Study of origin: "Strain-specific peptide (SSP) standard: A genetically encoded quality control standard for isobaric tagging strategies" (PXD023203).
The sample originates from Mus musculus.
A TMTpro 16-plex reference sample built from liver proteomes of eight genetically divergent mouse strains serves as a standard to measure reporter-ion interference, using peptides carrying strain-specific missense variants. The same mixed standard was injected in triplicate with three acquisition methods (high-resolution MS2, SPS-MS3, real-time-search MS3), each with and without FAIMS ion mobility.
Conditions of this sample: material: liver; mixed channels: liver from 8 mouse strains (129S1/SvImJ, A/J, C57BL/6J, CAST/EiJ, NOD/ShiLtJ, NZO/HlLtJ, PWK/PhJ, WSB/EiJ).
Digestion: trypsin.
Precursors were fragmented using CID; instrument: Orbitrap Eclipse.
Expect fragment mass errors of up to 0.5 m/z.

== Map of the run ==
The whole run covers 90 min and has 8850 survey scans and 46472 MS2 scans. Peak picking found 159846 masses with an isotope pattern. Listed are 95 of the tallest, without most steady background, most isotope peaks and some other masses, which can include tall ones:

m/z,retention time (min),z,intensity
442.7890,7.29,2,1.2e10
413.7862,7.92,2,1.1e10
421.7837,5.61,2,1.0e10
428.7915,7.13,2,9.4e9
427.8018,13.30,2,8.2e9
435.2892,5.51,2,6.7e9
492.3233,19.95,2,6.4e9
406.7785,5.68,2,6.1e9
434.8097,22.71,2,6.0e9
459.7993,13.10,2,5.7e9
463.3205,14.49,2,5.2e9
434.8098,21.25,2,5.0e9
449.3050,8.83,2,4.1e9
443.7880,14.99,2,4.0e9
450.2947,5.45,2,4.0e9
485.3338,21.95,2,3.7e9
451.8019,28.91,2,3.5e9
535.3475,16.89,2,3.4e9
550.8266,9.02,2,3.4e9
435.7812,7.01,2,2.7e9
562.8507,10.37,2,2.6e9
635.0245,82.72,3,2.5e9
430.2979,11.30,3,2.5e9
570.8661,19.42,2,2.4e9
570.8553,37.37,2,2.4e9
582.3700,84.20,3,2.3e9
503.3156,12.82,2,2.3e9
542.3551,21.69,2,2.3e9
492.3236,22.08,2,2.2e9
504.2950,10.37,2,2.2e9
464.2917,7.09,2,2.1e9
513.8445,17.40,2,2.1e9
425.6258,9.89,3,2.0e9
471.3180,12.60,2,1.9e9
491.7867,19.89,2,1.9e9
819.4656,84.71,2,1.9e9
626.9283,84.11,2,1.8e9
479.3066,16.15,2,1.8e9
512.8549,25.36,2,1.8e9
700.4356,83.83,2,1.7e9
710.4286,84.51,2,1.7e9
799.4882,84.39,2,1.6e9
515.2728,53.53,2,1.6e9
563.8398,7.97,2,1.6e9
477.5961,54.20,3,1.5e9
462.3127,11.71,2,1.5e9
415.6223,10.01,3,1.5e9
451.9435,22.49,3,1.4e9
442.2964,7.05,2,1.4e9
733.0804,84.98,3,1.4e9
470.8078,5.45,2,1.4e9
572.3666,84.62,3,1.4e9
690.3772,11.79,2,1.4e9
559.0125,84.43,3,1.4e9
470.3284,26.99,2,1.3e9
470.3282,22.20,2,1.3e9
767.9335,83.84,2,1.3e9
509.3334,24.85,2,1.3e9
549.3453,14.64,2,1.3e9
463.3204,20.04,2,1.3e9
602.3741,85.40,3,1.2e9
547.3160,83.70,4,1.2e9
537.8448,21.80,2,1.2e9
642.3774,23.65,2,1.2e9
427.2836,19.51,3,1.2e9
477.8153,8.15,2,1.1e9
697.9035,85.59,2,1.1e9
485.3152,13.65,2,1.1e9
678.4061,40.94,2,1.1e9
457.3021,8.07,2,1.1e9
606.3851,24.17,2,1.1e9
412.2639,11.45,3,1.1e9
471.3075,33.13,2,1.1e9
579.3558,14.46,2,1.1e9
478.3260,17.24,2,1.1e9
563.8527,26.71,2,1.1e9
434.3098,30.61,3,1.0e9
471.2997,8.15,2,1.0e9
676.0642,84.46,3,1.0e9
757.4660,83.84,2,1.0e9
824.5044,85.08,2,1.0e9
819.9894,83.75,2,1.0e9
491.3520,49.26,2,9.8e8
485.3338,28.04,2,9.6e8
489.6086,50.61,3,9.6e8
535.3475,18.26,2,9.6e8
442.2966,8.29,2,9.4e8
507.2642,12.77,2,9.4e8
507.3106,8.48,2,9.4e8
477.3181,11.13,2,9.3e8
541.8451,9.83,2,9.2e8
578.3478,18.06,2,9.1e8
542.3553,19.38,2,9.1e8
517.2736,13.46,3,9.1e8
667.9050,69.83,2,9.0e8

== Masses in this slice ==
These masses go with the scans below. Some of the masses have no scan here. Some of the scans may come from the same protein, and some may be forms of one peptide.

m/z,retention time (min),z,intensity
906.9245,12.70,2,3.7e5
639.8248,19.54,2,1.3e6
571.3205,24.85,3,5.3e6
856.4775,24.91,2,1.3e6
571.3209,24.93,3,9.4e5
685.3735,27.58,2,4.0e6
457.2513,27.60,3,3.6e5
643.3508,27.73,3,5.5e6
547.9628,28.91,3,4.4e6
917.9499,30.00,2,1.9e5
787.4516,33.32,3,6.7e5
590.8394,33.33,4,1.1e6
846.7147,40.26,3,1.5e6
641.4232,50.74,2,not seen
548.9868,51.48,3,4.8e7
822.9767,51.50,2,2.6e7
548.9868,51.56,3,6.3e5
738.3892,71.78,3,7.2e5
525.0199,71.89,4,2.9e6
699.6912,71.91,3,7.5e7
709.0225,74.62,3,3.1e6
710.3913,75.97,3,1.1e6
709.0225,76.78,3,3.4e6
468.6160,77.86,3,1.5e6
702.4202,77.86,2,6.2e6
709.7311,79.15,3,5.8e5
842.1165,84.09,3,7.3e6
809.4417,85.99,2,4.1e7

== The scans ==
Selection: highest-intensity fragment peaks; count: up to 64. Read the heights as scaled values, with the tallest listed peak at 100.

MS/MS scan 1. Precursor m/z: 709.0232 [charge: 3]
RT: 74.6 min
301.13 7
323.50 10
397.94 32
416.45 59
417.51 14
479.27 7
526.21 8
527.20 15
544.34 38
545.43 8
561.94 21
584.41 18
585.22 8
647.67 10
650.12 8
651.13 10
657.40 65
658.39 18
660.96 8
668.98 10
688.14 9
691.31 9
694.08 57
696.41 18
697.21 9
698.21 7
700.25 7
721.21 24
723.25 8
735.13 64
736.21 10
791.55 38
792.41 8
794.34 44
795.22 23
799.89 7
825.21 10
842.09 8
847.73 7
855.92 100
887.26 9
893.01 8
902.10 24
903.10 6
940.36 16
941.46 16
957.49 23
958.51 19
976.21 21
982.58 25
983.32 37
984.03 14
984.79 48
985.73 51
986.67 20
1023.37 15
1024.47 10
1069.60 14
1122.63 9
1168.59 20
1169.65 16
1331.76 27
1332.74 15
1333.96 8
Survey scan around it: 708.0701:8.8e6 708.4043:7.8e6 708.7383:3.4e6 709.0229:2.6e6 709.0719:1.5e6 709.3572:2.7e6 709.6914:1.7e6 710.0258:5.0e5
Ranking:
#1 [TMTpro]-YLDEDT[Formyl]VYHLQPSGR (85%)
Source protein: S-adenosylmethionine synthase isoform type-1 (Mat1a, Q91X83)
Labelled peaks: 301.13: y3-H2O, 397.94: y7^2, 479.27: y8^2, 526.21: y5-H2O, 544.34: y5, 545.43: y5+i, 651.13: y11^2, 657.40: y6, 658.39: y6+i, 696.41: b3, 697.21: b3+i, 735.13: b9^2, 791.55: b10^2, 794.34: y7, 795.22: y7+i, 957.49: y8, 976.21: b14^2, 1069.60: b6, 1168.59: b7, 1169.65: b7+i, 1331.76: b8, 1332.74: b8+i

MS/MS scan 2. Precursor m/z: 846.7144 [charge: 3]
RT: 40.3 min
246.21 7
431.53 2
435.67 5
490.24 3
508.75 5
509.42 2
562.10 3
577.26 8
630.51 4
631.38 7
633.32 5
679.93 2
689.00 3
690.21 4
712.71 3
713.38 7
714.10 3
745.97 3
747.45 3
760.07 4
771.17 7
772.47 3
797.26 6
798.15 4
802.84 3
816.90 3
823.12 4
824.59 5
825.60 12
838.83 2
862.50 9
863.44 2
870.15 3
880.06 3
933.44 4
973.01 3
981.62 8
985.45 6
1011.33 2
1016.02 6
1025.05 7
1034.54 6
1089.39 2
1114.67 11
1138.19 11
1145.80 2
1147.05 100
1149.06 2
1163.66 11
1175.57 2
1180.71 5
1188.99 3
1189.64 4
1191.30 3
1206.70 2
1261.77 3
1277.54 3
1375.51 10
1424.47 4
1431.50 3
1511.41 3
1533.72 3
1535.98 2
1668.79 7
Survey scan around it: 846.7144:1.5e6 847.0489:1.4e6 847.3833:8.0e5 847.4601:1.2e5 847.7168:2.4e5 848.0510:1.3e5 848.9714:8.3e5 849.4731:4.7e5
Ranking:
#1 [TMTpro]-EQAGGDATENFEDVGHST[Formyl]DAR (85%)
#2 [TMTpro]-EQAGGDATENFEDVGHS[Formyl]TDAR (5%)
The site of the modification is ambiguous.
Source protein: Cytochrome b5 (Cyb5a, P56395)
Labelled peaks (top candidate): 246.21: y2, 490.24: y4, 577.26: y5, 631.38: y11^2, 633.32: b3, 747.45: b5, 838.83: y15^2, 862.50: b6, 863.44: b6+i, 933.44: b7, 981.62: b16^2, 985.45: y9, 1025.05: b17^2, 1034.54: b8, 1114.67: y10, 1138.19: b19-H2O^2, 1147.05: b19^2, 1163.66: b9, 1277.54: b10, 1375.51: y12, 1668.79: b13

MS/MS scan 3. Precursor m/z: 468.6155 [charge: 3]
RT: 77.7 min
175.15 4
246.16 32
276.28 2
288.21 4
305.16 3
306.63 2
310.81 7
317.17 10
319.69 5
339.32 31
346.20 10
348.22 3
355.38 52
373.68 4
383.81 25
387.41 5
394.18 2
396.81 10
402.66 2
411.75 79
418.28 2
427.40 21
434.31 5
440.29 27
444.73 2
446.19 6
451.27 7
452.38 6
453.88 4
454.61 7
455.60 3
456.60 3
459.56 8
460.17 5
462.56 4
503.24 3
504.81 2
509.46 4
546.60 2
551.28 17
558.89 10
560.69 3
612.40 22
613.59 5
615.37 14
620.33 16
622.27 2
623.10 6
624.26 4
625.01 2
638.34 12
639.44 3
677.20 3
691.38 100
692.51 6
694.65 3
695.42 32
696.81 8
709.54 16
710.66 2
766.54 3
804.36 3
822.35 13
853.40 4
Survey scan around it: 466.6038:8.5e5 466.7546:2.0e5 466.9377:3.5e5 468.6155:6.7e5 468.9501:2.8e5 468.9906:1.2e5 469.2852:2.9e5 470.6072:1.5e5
Ranking:
#1 [TMTpro]-FVSGPPQVIR (99%)
Source protein: Ethylmalonyl-CoA decarboxylase (Echdc1, Q9D9V3)
Labelled peaks: 175.15: y1, 288.21: y2, 355.38: y6^2, 383.81: y7^2, 387.41: y3, 396.81: b5^2, 427.40: y8^2, 551.28: b2, 558.89: b8^2, 612.40: y5, 613.59: y5+i, 615.37: b9^2, 620.33: b3-H2O, 638.34: b3, 639.44: b3+i, 695.42: b4, 709.54: y6, 710.66: y6+i, 766.54: y7, 853.40: y8

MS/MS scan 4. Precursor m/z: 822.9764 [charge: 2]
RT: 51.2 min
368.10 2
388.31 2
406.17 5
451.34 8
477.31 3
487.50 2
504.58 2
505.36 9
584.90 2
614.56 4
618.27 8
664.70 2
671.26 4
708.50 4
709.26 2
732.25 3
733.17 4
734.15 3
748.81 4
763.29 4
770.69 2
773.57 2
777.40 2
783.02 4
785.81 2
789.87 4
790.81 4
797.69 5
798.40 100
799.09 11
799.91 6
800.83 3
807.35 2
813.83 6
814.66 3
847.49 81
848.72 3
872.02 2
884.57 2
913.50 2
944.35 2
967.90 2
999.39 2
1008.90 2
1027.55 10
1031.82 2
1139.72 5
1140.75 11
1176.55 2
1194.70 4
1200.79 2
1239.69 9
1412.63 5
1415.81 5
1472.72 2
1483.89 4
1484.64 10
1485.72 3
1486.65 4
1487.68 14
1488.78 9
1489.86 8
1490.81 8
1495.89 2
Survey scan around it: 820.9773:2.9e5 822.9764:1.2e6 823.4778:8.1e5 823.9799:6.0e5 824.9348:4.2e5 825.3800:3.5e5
Ranking:
#1 [TMTpro]-TVINDPSYK[TMTpro] (99%)
Source protein: UDP-glucuronosyltransferase (Ugt2b1, Q8R084)
Labelled peaks: 406.17: b1, 451.34: y1, 477.31: a2, 505.36: b2, 618.27: b3, 798.40: y4, 847.49: b5, 1027.55: y6, 1140.75: y7, 1194.70: b8, 1239.69: y8

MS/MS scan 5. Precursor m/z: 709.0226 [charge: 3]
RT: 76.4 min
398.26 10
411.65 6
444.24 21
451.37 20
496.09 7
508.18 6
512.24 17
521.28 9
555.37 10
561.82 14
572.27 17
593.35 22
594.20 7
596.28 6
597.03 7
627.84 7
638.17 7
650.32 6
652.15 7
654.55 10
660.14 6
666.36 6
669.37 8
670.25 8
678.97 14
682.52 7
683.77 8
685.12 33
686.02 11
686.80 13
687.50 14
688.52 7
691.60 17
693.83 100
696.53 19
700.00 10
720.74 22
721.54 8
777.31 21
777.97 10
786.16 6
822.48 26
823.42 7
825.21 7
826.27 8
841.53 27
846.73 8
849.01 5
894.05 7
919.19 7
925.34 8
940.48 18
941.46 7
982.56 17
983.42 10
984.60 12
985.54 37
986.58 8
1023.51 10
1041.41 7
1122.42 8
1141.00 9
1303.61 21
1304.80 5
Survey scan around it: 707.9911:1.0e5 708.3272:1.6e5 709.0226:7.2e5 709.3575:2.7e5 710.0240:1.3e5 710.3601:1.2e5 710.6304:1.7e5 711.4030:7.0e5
Ranking:
#1 [TMTpro]-YLDEDTVYHLQPS[Formyl]GR (85%)
Source protein: S-adenosylmethionine synthase isoform type-1 (Mat1a, Q91X83)
Labelled peaks: 411.65: y7^2, 444.24: y4, 521.28: b6^2, 561.82: b7-H2O^2, 572.27: y5, 593.35: y10^2, 696.53: b3, 720.74: b9^2, 777.31: b10^2, 822.48: y7, 823.42: y7+i, 841.53: b11^2, 940.48: b5, 941.46: b5+i, 985.54: y8, 986.58: y8+i, 1023.51: b6-H2O, 1041.41: b6, 1303.61: b8, 1304.80: b8+i

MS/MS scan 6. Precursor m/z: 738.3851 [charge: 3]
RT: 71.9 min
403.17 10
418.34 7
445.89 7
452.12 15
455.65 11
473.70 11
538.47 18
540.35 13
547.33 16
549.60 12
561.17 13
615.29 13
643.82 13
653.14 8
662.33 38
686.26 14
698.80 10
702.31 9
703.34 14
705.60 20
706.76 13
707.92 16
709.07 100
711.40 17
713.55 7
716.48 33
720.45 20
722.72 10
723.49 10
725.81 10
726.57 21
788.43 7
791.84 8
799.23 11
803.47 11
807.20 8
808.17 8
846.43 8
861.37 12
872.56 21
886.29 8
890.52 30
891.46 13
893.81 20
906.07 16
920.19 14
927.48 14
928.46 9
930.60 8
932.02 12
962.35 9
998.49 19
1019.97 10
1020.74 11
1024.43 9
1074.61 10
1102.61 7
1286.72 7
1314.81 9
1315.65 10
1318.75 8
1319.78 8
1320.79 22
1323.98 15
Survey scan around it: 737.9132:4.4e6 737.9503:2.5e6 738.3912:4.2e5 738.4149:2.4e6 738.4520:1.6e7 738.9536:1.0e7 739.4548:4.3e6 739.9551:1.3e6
Ranking:
#1 [TMTpro]-LEQQSPDIAQC[Carbamidomethyl]VHLDR (99%)
Source protein: S-adenosylmethionine synthase isoform type-1 (Mat1a, Q91X83)
Labelled peaks: 403.17: y3, 418.34: b1, 445.89: b5^2, 540.35: y4, 547.33: b2, 643.82: b9^2, 662.33: y11^2, 707.92: b10^2, 803.47: b4, 890.52: b5, 891.46: b5+i, 906.07: b13^2, 927.48: y7, 928.46: y7+i, 998.49: y8, 1019.97: b15^2, 1074.61: a7, 1102.61: b7, 1286.72: b9

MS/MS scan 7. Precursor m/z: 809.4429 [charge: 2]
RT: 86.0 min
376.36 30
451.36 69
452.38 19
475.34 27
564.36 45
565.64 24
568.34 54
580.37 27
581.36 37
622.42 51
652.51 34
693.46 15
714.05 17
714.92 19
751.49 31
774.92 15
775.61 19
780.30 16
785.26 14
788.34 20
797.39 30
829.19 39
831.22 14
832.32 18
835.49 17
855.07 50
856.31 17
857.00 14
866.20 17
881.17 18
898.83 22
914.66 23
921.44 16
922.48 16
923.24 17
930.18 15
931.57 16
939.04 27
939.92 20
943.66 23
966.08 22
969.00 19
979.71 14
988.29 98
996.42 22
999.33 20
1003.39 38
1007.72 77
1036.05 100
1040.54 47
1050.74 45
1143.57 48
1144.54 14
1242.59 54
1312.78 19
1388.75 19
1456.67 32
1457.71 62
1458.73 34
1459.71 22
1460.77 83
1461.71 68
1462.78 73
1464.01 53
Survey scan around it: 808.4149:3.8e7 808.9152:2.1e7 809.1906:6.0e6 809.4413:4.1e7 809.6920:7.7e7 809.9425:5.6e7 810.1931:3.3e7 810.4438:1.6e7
Ranking:
#1 [TMTpro]-AVFWIEYVMR (85%)
Source protein: UDP-glucuronosyltransferase (Ugt2b1, Q8R084)
Labelled peaks: 376.36: b1, 475.34: b2, 568.34: y4, 622.42: b3, 921.44: b5, 996.42: y7, 1050.74: b6, 1143.57: y8, 1144.54: y8+i, 1242.59: y9, 1312.78: b8

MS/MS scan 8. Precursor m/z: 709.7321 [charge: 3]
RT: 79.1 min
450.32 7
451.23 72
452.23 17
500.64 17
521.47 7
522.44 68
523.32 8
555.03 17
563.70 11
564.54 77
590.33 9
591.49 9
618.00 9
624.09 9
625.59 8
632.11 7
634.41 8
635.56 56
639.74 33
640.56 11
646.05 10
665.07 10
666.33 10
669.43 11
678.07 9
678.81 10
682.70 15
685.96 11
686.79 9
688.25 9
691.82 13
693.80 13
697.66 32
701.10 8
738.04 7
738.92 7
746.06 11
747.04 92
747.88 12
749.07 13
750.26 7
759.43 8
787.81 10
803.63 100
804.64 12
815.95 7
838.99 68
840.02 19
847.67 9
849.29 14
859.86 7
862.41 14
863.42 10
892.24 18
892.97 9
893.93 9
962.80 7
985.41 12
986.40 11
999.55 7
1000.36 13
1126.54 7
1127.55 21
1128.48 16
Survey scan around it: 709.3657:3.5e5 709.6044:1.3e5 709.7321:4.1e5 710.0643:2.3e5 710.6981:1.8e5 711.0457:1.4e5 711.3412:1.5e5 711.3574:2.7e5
Ranking:
#1 [TMTpro]-SELGASSENVDVIAK[TMTpro] (98%)
Source protein: Nondiscriminating glutamyl-tRNA synthetase EARS2, mitochondrial (Ears2, Q9CXJ1)
Labelled peaks: 451.23: y1, 452.23: y1+i, 521.47: b2, 522.44: y2, 523.32: y2+i, 590.33: b9^2, 634.41: b3, 635.56: y3, 639.74: b10^2 or y9^2, 697.66: b11^2, 738.04: b12-H2O^2, 747.04: b12^2, 803.63: b13^2, 838.99: b14^2, 849.29: b6 or y5

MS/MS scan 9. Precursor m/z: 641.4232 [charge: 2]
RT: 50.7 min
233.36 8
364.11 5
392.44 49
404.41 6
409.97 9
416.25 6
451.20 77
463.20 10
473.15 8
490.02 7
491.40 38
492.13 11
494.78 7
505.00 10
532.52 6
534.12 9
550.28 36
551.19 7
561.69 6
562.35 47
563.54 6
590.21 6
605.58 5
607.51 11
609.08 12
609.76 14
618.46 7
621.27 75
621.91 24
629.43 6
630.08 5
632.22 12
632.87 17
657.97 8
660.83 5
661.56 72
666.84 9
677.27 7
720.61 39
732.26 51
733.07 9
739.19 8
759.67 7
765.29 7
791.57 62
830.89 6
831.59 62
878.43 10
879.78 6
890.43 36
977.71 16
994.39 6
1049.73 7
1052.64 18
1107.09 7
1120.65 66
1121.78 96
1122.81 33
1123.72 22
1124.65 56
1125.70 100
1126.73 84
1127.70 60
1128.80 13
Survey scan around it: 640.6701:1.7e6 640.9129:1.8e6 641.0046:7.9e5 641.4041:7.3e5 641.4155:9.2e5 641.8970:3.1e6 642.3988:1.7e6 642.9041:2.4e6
Ranking:
#1 [TMTpro]-SVAVAVK[TMTpro] (99%)
Source protein: Calmin (Clmn, Q8C5W0)
Labelled peaks: 392.44: b1, 451.20: y1, 463.20: a2, 473.15: b2-H2O, 491.40: b2, 532.52: y2-H2O, 550.28: y2, 551.19: y2+i, 562.35: b3, 563.54: b3+i, 621.27: y3, 632.22: p-H2O^2, 661.56: b4, 720.61: y4, 732.26: b5, 733.07: b5+i, 791.57: y5, 831.59: b6, 890.43: y6

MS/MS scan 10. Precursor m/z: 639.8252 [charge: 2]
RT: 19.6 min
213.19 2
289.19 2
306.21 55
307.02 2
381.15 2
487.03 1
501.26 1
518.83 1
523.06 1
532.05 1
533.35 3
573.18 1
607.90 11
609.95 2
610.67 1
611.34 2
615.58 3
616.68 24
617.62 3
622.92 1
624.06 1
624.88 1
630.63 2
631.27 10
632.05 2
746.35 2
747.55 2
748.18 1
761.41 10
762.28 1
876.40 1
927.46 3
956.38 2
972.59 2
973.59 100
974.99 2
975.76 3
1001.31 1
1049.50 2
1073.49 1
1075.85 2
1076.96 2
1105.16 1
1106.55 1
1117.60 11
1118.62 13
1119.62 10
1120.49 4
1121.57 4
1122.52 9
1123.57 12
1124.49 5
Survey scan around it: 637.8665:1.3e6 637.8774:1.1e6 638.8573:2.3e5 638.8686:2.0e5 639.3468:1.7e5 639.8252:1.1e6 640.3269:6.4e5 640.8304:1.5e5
Ranking:
#1 [TMTpro]-S[Formyl]INNPDMR (90%)
Source protein: ATP-citrate synthase (Acly, Q91V92)
Labelled peaks: 306.21: y2, 533.35: b2, 746.35: y6, 761.41: b4, 762.28: b4+i, 956.38: b6-NH3, 973.59: b6

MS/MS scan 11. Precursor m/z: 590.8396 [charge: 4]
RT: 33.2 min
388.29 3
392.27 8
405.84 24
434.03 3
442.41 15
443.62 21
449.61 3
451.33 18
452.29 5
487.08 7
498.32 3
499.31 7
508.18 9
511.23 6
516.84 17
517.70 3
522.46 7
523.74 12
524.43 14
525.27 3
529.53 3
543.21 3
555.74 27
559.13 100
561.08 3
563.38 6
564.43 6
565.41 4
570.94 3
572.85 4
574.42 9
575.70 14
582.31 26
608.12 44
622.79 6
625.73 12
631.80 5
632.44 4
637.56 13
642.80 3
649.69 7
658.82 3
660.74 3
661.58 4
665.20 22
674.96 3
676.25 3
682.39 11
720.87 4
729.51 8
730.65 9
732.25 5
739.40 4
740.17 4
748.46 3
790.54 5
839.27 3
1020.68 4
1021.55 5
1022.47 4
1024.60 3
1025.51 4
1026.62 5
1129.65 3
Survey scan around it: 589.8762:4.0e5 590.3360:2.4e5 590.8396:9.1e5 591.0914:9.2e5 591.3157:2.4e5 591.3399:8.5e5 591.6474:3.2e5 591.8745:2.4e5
Ranking:
#1 [TMTpro]-SPANTQENPAYK[TMTpro]K[TMTpro] (99%)
Source protein: Peroxisomal acyl-coenzyme A oxidase 2 (Acox2, Q9QXD1)
Labelled peaks: 392.27: b1, 442.41: y2^2, 451.33: y1, 516.84: b7^2, 559.13: y4^2, 608.12: y5^2, 665.20: y6^2, 729.51: y7^2, 730.65: b11-H2O^2

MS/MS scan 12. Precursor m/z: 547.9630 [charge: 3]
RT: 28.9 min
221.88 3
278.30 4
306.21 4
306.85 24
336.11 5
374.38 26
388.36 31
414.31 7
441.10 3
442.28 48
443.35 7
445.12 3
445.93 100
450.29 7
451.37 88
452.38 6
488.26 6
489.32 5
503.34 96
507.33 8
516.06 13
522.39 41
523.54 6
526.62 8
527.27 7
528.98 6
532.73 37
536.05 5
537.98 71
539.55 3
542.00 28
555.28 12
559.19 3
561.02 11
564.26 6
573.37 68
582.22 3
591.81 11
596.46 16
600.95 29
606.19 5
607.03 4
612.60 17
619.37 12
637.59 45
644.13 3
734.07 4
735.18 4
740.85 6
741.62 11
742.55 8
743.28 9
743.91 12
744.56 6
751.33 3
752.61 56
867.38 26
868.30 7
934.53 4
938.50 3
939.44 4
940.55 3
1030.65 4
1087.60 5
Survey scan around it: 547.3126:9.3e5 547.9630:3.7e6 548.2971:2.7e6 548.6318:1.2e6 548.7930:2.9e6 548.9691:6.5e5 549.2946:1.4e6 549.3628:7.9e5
Ranking:
#1 [TMTpro]-HIGYDDS[Formyl]AK[TMTpro] (90%)
Source protein: S-adenosylmethionine synthase isoform type-1 (Mat1a, Q91X83)
Labelled peaks: 278.30: b2^2, 306.85: b3^2, 388.36: b4^2, 414.31: a1, 442.28: b1, 443.35: b1+i, 445.93: b5^2, 451.37: y1, 452.38: y1+i, 503.34: b6^2, 516.06: y6^2, 522.39: y2, 523.54: y2+i, 542.00: p-H2O^3, 555.28: b2, 561.02: b7^2, 591.81: y8-H2O^2, 596.46: b8^2, 600.95: y8^2, 612.60: b3, 619.37: y3-H2O, 637.59: y3, 752.61: y4, 867.38: y5, 868.30: y5+i, 1030.65: y6, 1087.60: y7

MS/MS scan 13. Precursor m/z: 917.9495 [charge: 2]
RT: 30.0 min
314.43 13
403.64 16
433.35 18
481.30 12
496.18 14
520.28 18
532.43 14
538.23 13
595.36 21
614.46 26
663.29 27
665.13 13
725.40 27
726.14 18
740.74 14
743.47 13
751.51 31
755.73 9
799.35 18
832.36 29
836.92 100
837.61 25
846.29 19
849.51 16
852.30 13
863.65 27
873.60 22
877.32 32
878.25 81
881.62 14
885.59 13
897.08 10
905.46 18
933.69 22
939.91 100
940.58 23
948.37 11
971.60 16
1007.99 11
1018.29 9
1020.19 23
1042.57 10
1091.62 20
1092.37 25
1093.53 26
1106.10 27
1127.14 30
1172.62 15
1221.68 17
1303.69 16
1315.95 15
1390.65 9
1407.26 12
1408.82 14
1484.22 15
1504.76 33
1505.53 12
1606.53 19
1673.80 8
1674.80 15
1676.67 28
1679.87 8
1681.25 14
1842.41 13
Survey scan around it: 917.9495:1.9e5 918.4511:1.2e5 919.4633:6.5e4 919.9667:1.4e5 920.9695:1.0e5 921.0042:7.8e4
Ranking:
#1 [TMTpro]-QVMQGEDEPADGVR (90%)
Source protein: Adhesion G protein-coupled receptor G3 (Adgrg3, Q8R0T6)
Labelled peaks: 433.35: b1, 532.43: b2, 614.46: y6, 663.29: b3, 725.40: y7-H2O, 743.47: y7, 1092.37: b7, 1172.62: y11, 1221.68: b8, 1303.69: y12, 1504.76: b11

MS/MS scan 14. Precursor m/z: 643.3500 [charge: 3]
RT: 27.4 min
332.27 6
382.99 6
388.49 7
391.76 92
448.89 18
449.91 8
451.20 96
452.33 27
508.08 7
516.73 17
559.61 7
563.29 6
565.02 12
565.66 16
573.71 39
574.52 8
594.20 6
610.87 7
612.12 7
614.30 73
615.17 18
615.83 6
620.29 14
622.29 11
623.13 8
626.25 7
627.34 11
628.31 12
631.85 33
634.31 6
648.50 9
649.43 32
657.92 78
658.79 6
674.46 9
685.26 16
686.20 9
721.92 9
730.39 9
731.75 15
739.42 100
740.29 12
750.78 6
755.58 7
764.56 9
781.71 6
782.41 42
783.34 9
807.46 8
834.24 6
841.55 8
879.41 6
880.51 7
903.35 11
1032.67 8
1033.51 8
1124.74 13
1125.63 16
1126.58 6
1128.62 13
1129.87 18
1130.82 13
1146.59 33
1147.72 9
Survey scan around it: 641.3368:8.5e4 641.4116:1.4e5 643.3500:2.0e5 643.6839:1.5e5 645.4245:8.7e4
Relative to scan 11, the neutral mass is about 432.30 Da lighter. The peaks in common include that scan's b7^2 and y1. Moved by the same mass, divided by the ion's charge: scan 11's y5^2 to 391.76 (y4^2 here), y6^2 to 448.89 (y5^2 here).
Ranking:
#1 [TMTpro]-SPANTQENPAYK[TMTpro] (99%)
Source protein: Peroxisomal acyl-coenzyme A oxidase 2 (Acox2, Q9QXD1)
Labelled peaks: 391.76: y4^2, 448.89: y5^2, 451.20: y1, 516.73: b7^2, 573.71: b8^2, 614.30: y2, 615.17: y2+i, 622.29: b9^2, 628.31: y8^2, 657.92: b10^2, 674.46: b4, 685.26: y3, 686.20: y3+i, 730.39: b11-H2O^2, 739.42: b11^2, 782.41: y4, 783.34: y4+i, 879.41: y5-NH3, 903.35: b6, 1146.59: b8, 1147.72: b8+i

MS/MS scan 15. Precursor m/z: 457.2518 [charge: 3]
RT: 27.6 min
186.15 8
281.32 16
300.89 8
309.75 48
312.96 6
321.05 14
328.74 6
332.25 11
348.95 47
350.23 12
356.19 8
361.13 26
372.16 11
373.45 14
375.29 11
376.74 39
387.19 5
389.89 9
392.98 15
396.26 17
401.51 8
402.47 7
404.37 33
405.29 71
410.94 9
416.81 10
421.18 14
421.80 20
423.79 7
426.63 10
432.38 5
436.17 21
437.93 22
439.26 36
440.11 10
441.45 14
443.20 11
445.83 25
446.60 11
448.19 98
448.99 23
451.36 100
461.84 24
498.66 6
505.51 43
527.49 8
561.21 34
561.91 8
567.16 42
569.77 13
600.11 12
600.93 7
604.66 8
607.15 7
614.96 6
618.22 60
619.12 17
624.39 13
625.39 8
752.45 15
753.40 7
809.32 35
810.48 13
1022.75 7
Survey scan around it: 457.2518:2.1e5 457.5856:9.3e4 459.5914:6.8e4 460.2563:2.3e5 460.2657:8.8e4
Ranking:
#1 [TMTpro]-VYGQGLSEGR (99%)
Source protein: Filamin-B (Flnb, Q80X90)
Labelled peaks: 281.32: y5^2, 309.75: y6^2, 361.13: y3, 396.26: b5-H2O^2, 404.37: b1, 405.29: b5^2, 448.19: y4, 448.99: y4+i, 451.36: p-H2O^3, 461.84: b6^2, 505.51: b7^2, 561.21: y5, 567.16: b2, 569.77: b8^2, 618.22: y6, 619.12: y6+i, 624.39: b3, 752.45: b4, 753.40: b4+i, 809.32: b5, 810.48: b5+i

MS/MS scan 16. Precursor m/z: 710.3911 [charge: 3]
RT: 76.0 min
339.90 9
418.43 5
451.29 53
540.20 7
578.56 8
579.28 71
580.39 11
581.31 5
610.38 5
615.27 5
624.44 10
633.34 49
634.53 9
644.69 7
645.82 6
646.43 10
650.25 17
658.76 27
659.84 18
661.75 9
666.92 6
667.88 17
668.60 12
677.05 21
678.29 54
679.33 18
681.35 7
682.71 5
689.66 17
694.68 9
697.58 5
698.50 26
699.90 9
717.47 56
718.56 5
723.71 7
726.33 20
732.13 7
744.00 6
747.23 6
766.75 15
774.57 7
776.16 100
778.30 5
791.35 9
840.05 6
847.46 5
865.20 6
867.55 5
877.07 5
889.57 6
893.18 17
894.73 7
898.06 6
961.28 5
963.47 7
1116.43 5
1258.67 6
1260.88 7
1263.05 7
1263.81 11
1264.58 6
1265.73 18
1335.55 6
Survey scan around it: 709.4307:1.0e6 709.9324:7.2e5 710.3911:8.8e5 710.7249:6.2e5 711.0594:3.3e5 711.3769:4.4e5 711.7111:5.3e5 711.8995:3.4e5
Ranking:
#1 [TMTpro]-ILDDSDSNTSVVQK[TMTpro] (99%)
Source protein: E3 SUMO-protein ligase RanBP2 (Ranbp2, Q9ERU9)
Labelled peaks: 339.90: y3^2, 418.43: b1, 451.29: y1, 540.20: y7^2, 579.28: y2, 580.39: y2+i, 624.44: b9-H2O^2, 633.34: b9^2, 646.43: b3, 667.88: b10-H2O^2, 677.05: b10^2, 678.29: y3, 679.33: y3+i, 717.47: b11-H2O^2, 726.33: b11^2, 776.16: b12^2, 791.35: y12-NH3^2 or y12-H2O^2, 840.05: b13^2, 963.47: b6, 1265.73: b9

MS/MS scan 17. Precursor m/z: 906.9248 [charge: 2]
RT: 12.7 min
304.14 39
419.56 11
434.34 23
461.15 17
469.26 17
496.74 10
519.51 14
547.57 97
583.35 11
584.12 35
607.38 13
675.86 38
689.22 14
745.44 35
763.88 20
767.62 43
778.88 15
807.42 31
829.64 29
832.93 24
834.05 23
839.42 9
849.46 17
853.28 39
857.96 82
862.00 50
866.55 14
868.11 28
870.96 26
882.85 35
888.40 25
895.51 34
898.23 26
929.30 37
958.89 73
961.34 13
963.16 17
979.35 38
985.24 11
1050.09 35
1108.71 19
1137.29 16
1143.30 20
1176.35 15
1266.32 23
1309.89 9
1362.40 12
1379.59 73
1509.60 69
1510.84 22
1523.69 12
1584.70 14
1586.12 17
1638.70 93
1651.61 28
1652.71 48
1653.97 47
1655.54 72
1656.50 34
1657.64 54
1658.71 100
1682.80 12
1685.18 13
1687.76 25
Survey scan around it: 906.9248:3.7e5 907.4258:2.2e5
Ranking:
#1 [TMTpro]-ELESSEEGGSAEER (99%)
Source protein: Protein Njmu-R1 (Q9CYI0)
Labelled peaks: 304.14: y2, 434.34: b1, 519.51: a2, 745.44: b4-H2O, 898.23: p-H2O^2, 961.34: b6-H2O, 963.16: y9, 979.35: b6, 1050.09: y10, 1108.71: b7, 1137.29: y11, 1266.32: y12, 1379.59: y13, 1509.60: b12, 1638.70: b13

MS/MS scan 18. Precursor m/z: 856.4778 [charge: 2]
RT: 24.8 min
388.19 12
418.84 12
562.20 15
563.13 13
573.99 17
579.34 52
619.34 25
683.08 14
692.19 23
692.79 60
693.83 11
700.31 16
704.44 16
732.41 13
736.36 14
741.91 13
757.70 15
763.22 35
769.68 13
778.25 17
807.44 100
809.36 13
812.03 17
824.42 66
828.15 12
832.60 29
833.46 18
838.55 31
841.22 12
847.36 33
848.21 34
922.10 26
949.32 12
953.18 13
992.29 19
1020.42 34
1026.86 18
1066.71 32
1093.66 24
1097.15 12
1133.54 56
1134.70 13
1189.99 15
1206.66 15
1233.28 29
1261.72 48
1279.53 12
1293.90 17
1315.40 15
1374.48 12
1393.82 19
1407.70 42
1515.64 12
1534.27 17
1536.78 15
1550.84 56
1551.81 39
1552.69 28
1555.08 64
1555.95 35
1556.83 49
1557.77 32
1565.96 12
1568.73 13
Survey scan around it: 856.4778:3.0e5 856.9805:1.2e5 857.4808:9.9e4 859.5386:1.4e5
Ranking:
#1 [TMTpro]-NAEENSAIQK[TMTpro] (99%)
Source protein: Mannose-binding protein C (Mbl2, P41317)
Labelled peaks: 579.34: y2, 619.34: b3, 763.22: y4, 832.60: y5-H2O, 833.46: y5-H2O+i, 847.36: p-H2O^2, 949.32: b6, 1020.42: b7, 1093.66: y7, 1133.54: b8, 1134.70: b8+i, 1261.72: b9, 1293.90: y9

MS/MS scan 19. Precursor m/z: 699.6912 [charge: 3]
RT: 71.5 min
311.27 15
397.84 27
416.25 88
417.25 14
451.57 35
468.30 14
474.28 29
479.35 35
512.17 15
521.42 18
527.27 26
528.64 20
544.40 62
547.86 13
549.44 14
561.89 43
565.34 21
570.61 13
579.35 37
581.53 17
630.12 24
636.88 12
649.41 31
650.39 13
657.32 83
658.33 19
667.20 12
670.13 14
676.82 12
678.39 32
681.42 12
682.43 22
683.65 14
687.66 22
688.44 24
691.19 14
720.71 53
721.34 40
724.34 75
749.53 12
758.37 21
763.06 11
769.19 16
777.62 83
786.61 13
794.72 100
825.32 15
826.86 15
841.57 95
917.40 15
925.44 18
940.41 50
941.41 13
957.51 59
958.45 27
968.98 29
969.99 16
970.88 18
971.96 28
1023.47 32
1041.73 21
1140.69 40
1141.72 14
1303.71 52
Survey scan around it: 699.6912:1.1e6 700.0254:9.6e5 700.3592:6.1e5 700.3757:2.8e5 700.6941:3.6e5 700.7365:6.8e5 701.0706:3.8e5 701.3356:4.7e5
Against scan 5, this peptide measures about 27.99 Da lighter. Shared peaks include scan 5's b5, b6, b8, b9^2, b10^2 and b11^2. Shifted by that mass, divided by the ion's charge: that scan's y4 to 416.25, y5 to 544.40, y7 to 794.72, y7^2 to 397.84, y8 to 957.51.
Ranking:
#1 [TMTpro]-YLDEDTVYHLQPSGR (99%)
Source protein: S-adenosylmethionine synthase isoform type-1 (Mat1a, Q91X83)
Labelled peaks: 397.84: y7^2, 416.25: y4, 417.25: y4+i, 468.30: b1, 479.35: y8^2, 527.27: y5-NH3, 544.40: y5, 561.89: b7-H2O^2, 579.35: y10^2, 581.53: b2, 636.88: y11^2, 657.32: y6, 658.33: y6+i, 678.39: b3-H2O, 720.71: b9^2, 777.62: b10^2, 794.72: y7, 825.32: b4, 841.57: b11^2, 940.41: b5, 941.41: b5+i, 957.51: y8, 958.45: y8+i, 1023.47: b6-H2O, 1041.73: b6, 1140.69: b7, 1141.72: b7+i, 1303.71: b8

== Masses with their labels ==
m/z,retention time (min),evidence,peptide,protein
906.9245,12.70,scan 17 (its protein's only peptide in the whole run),[TMTpro]-ELESSEEGGSAEER,Protein Njmu-R1 (Q9CYI0) (rests on one peptide)
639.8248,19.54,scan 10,[TMTpro]-S[Formyl]INNPDMR,Acly
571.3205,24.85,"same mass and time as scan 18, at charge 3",[TMTpro]-NAEENSAIQK[TMTpro],Mbl2
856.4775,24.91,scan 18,[TMTpro]-NAEENSAIQK[TMTpro],Mbl2
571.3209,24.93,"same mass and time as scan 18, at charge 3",[TMTpro]-NAEENSAIQK[TMTpro],Mbl2
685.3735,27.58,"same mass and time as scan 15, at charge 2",[TMTpro]-VYGQGLSEGR,Flnb
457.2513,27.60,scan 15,[TMTpro]-VYGQGLSEGR,Flnb
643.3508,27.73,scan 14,[TMTpro]-SPANTQENPAYK[TMTpro],Acox2
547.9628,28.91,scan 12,[TMTpro]-HIGYDDS[Formyl]AK[TMTpro],Mat1a
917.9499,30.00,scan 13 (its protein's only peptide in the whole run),[TMTpro]-QVMQGEDEPADGVR,Adgrg3 (rests on one peptide)
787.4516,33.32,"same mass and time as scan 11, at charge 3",[TMTpro]-SPANTQENPAYK[TMTpro]K[TMTpro],Acox2
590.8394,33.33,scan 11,[TMTpro]-SPANTQENPAYK[TMTpro]K[TMTpro],Acox2
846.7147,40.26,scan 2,[TMTpro]-EQAGGDATENFEDVGHST[Formyl]DAR (site uncertain),Cyb5a
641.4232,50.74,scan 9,[TMTpro]-SVAVAVK[TMTpro],Clmn
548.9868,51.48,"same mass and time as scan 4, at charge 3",[TMTpro]-TVINDPSYK[TMTpro],Ugt2b1
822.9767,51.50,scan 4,[TMTpro]-TVINDPSYK[TMTpro],Ugt2b1
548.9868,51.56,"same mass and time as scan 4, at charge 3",[TMTpro]-TVINDPSYK[TMTpro],Ugt2b1
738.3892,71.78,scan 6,[TMTpro]-LEQQSPDIAQC[Carbamidomethyl]VHLDR,Mat1a
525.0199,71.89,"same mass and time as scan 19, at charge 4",[TMTpro]-YLDEDTVYHLQPSGR,Mat1a
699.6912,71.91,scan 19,[TMTpro]-YLDEDTVYHLQPSGR,Mat1a
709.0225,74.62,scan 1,[TMTpro]-YLDEDT[Formyl]VYHLQPSGR,Mat1a
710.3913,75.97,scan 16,[TMTpro]-ILDDSDSNTSVVQK[TMTpro],Ranbp2
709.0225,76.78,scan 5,[TMTpro]-YLDEDTVYHLQPS[Formyl]GR,Mat1a
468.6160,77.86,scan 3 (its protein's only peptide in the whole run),[TMTpro]-FVSGPPQVIR,Echdc1 (rests on one peptide)
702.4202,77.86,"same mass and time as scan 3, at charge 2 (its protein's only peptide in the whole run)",[TMTpro]-FVSGPPQVIR,Echdc1 (rests on one peptide)
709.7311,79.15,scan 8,[TMTpro]-SELGASSENVDVIAK[TMTpro],Ears2
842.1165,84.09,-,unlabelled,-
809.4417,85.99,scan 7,[TMTpro]-AVFWIEYVMR,Ugt2b1

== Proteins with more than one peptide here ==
- Scans 1, 5, 6, 12 and 19: 3 peptides of S-adenosylmethionine synthase isoform type-1 (Mat1a, Q91X83). These scans cover residues 90-98, 111-126 and 236-250 of its 396 residues.
- Scans 4 and 7: 2 peptides of UDP-glucuronosyltransferase (Ugt2b1, Q8R084). These scans cover residues 432-440 and 461-470 of its 529 residues.
- Scans 11 and 14: 2 peptides of Peroxisomal acyl-coenzyme A oxidase 2 (Acox2, Q9QXD1). These scans cover residues 656-668 of its 681 residues.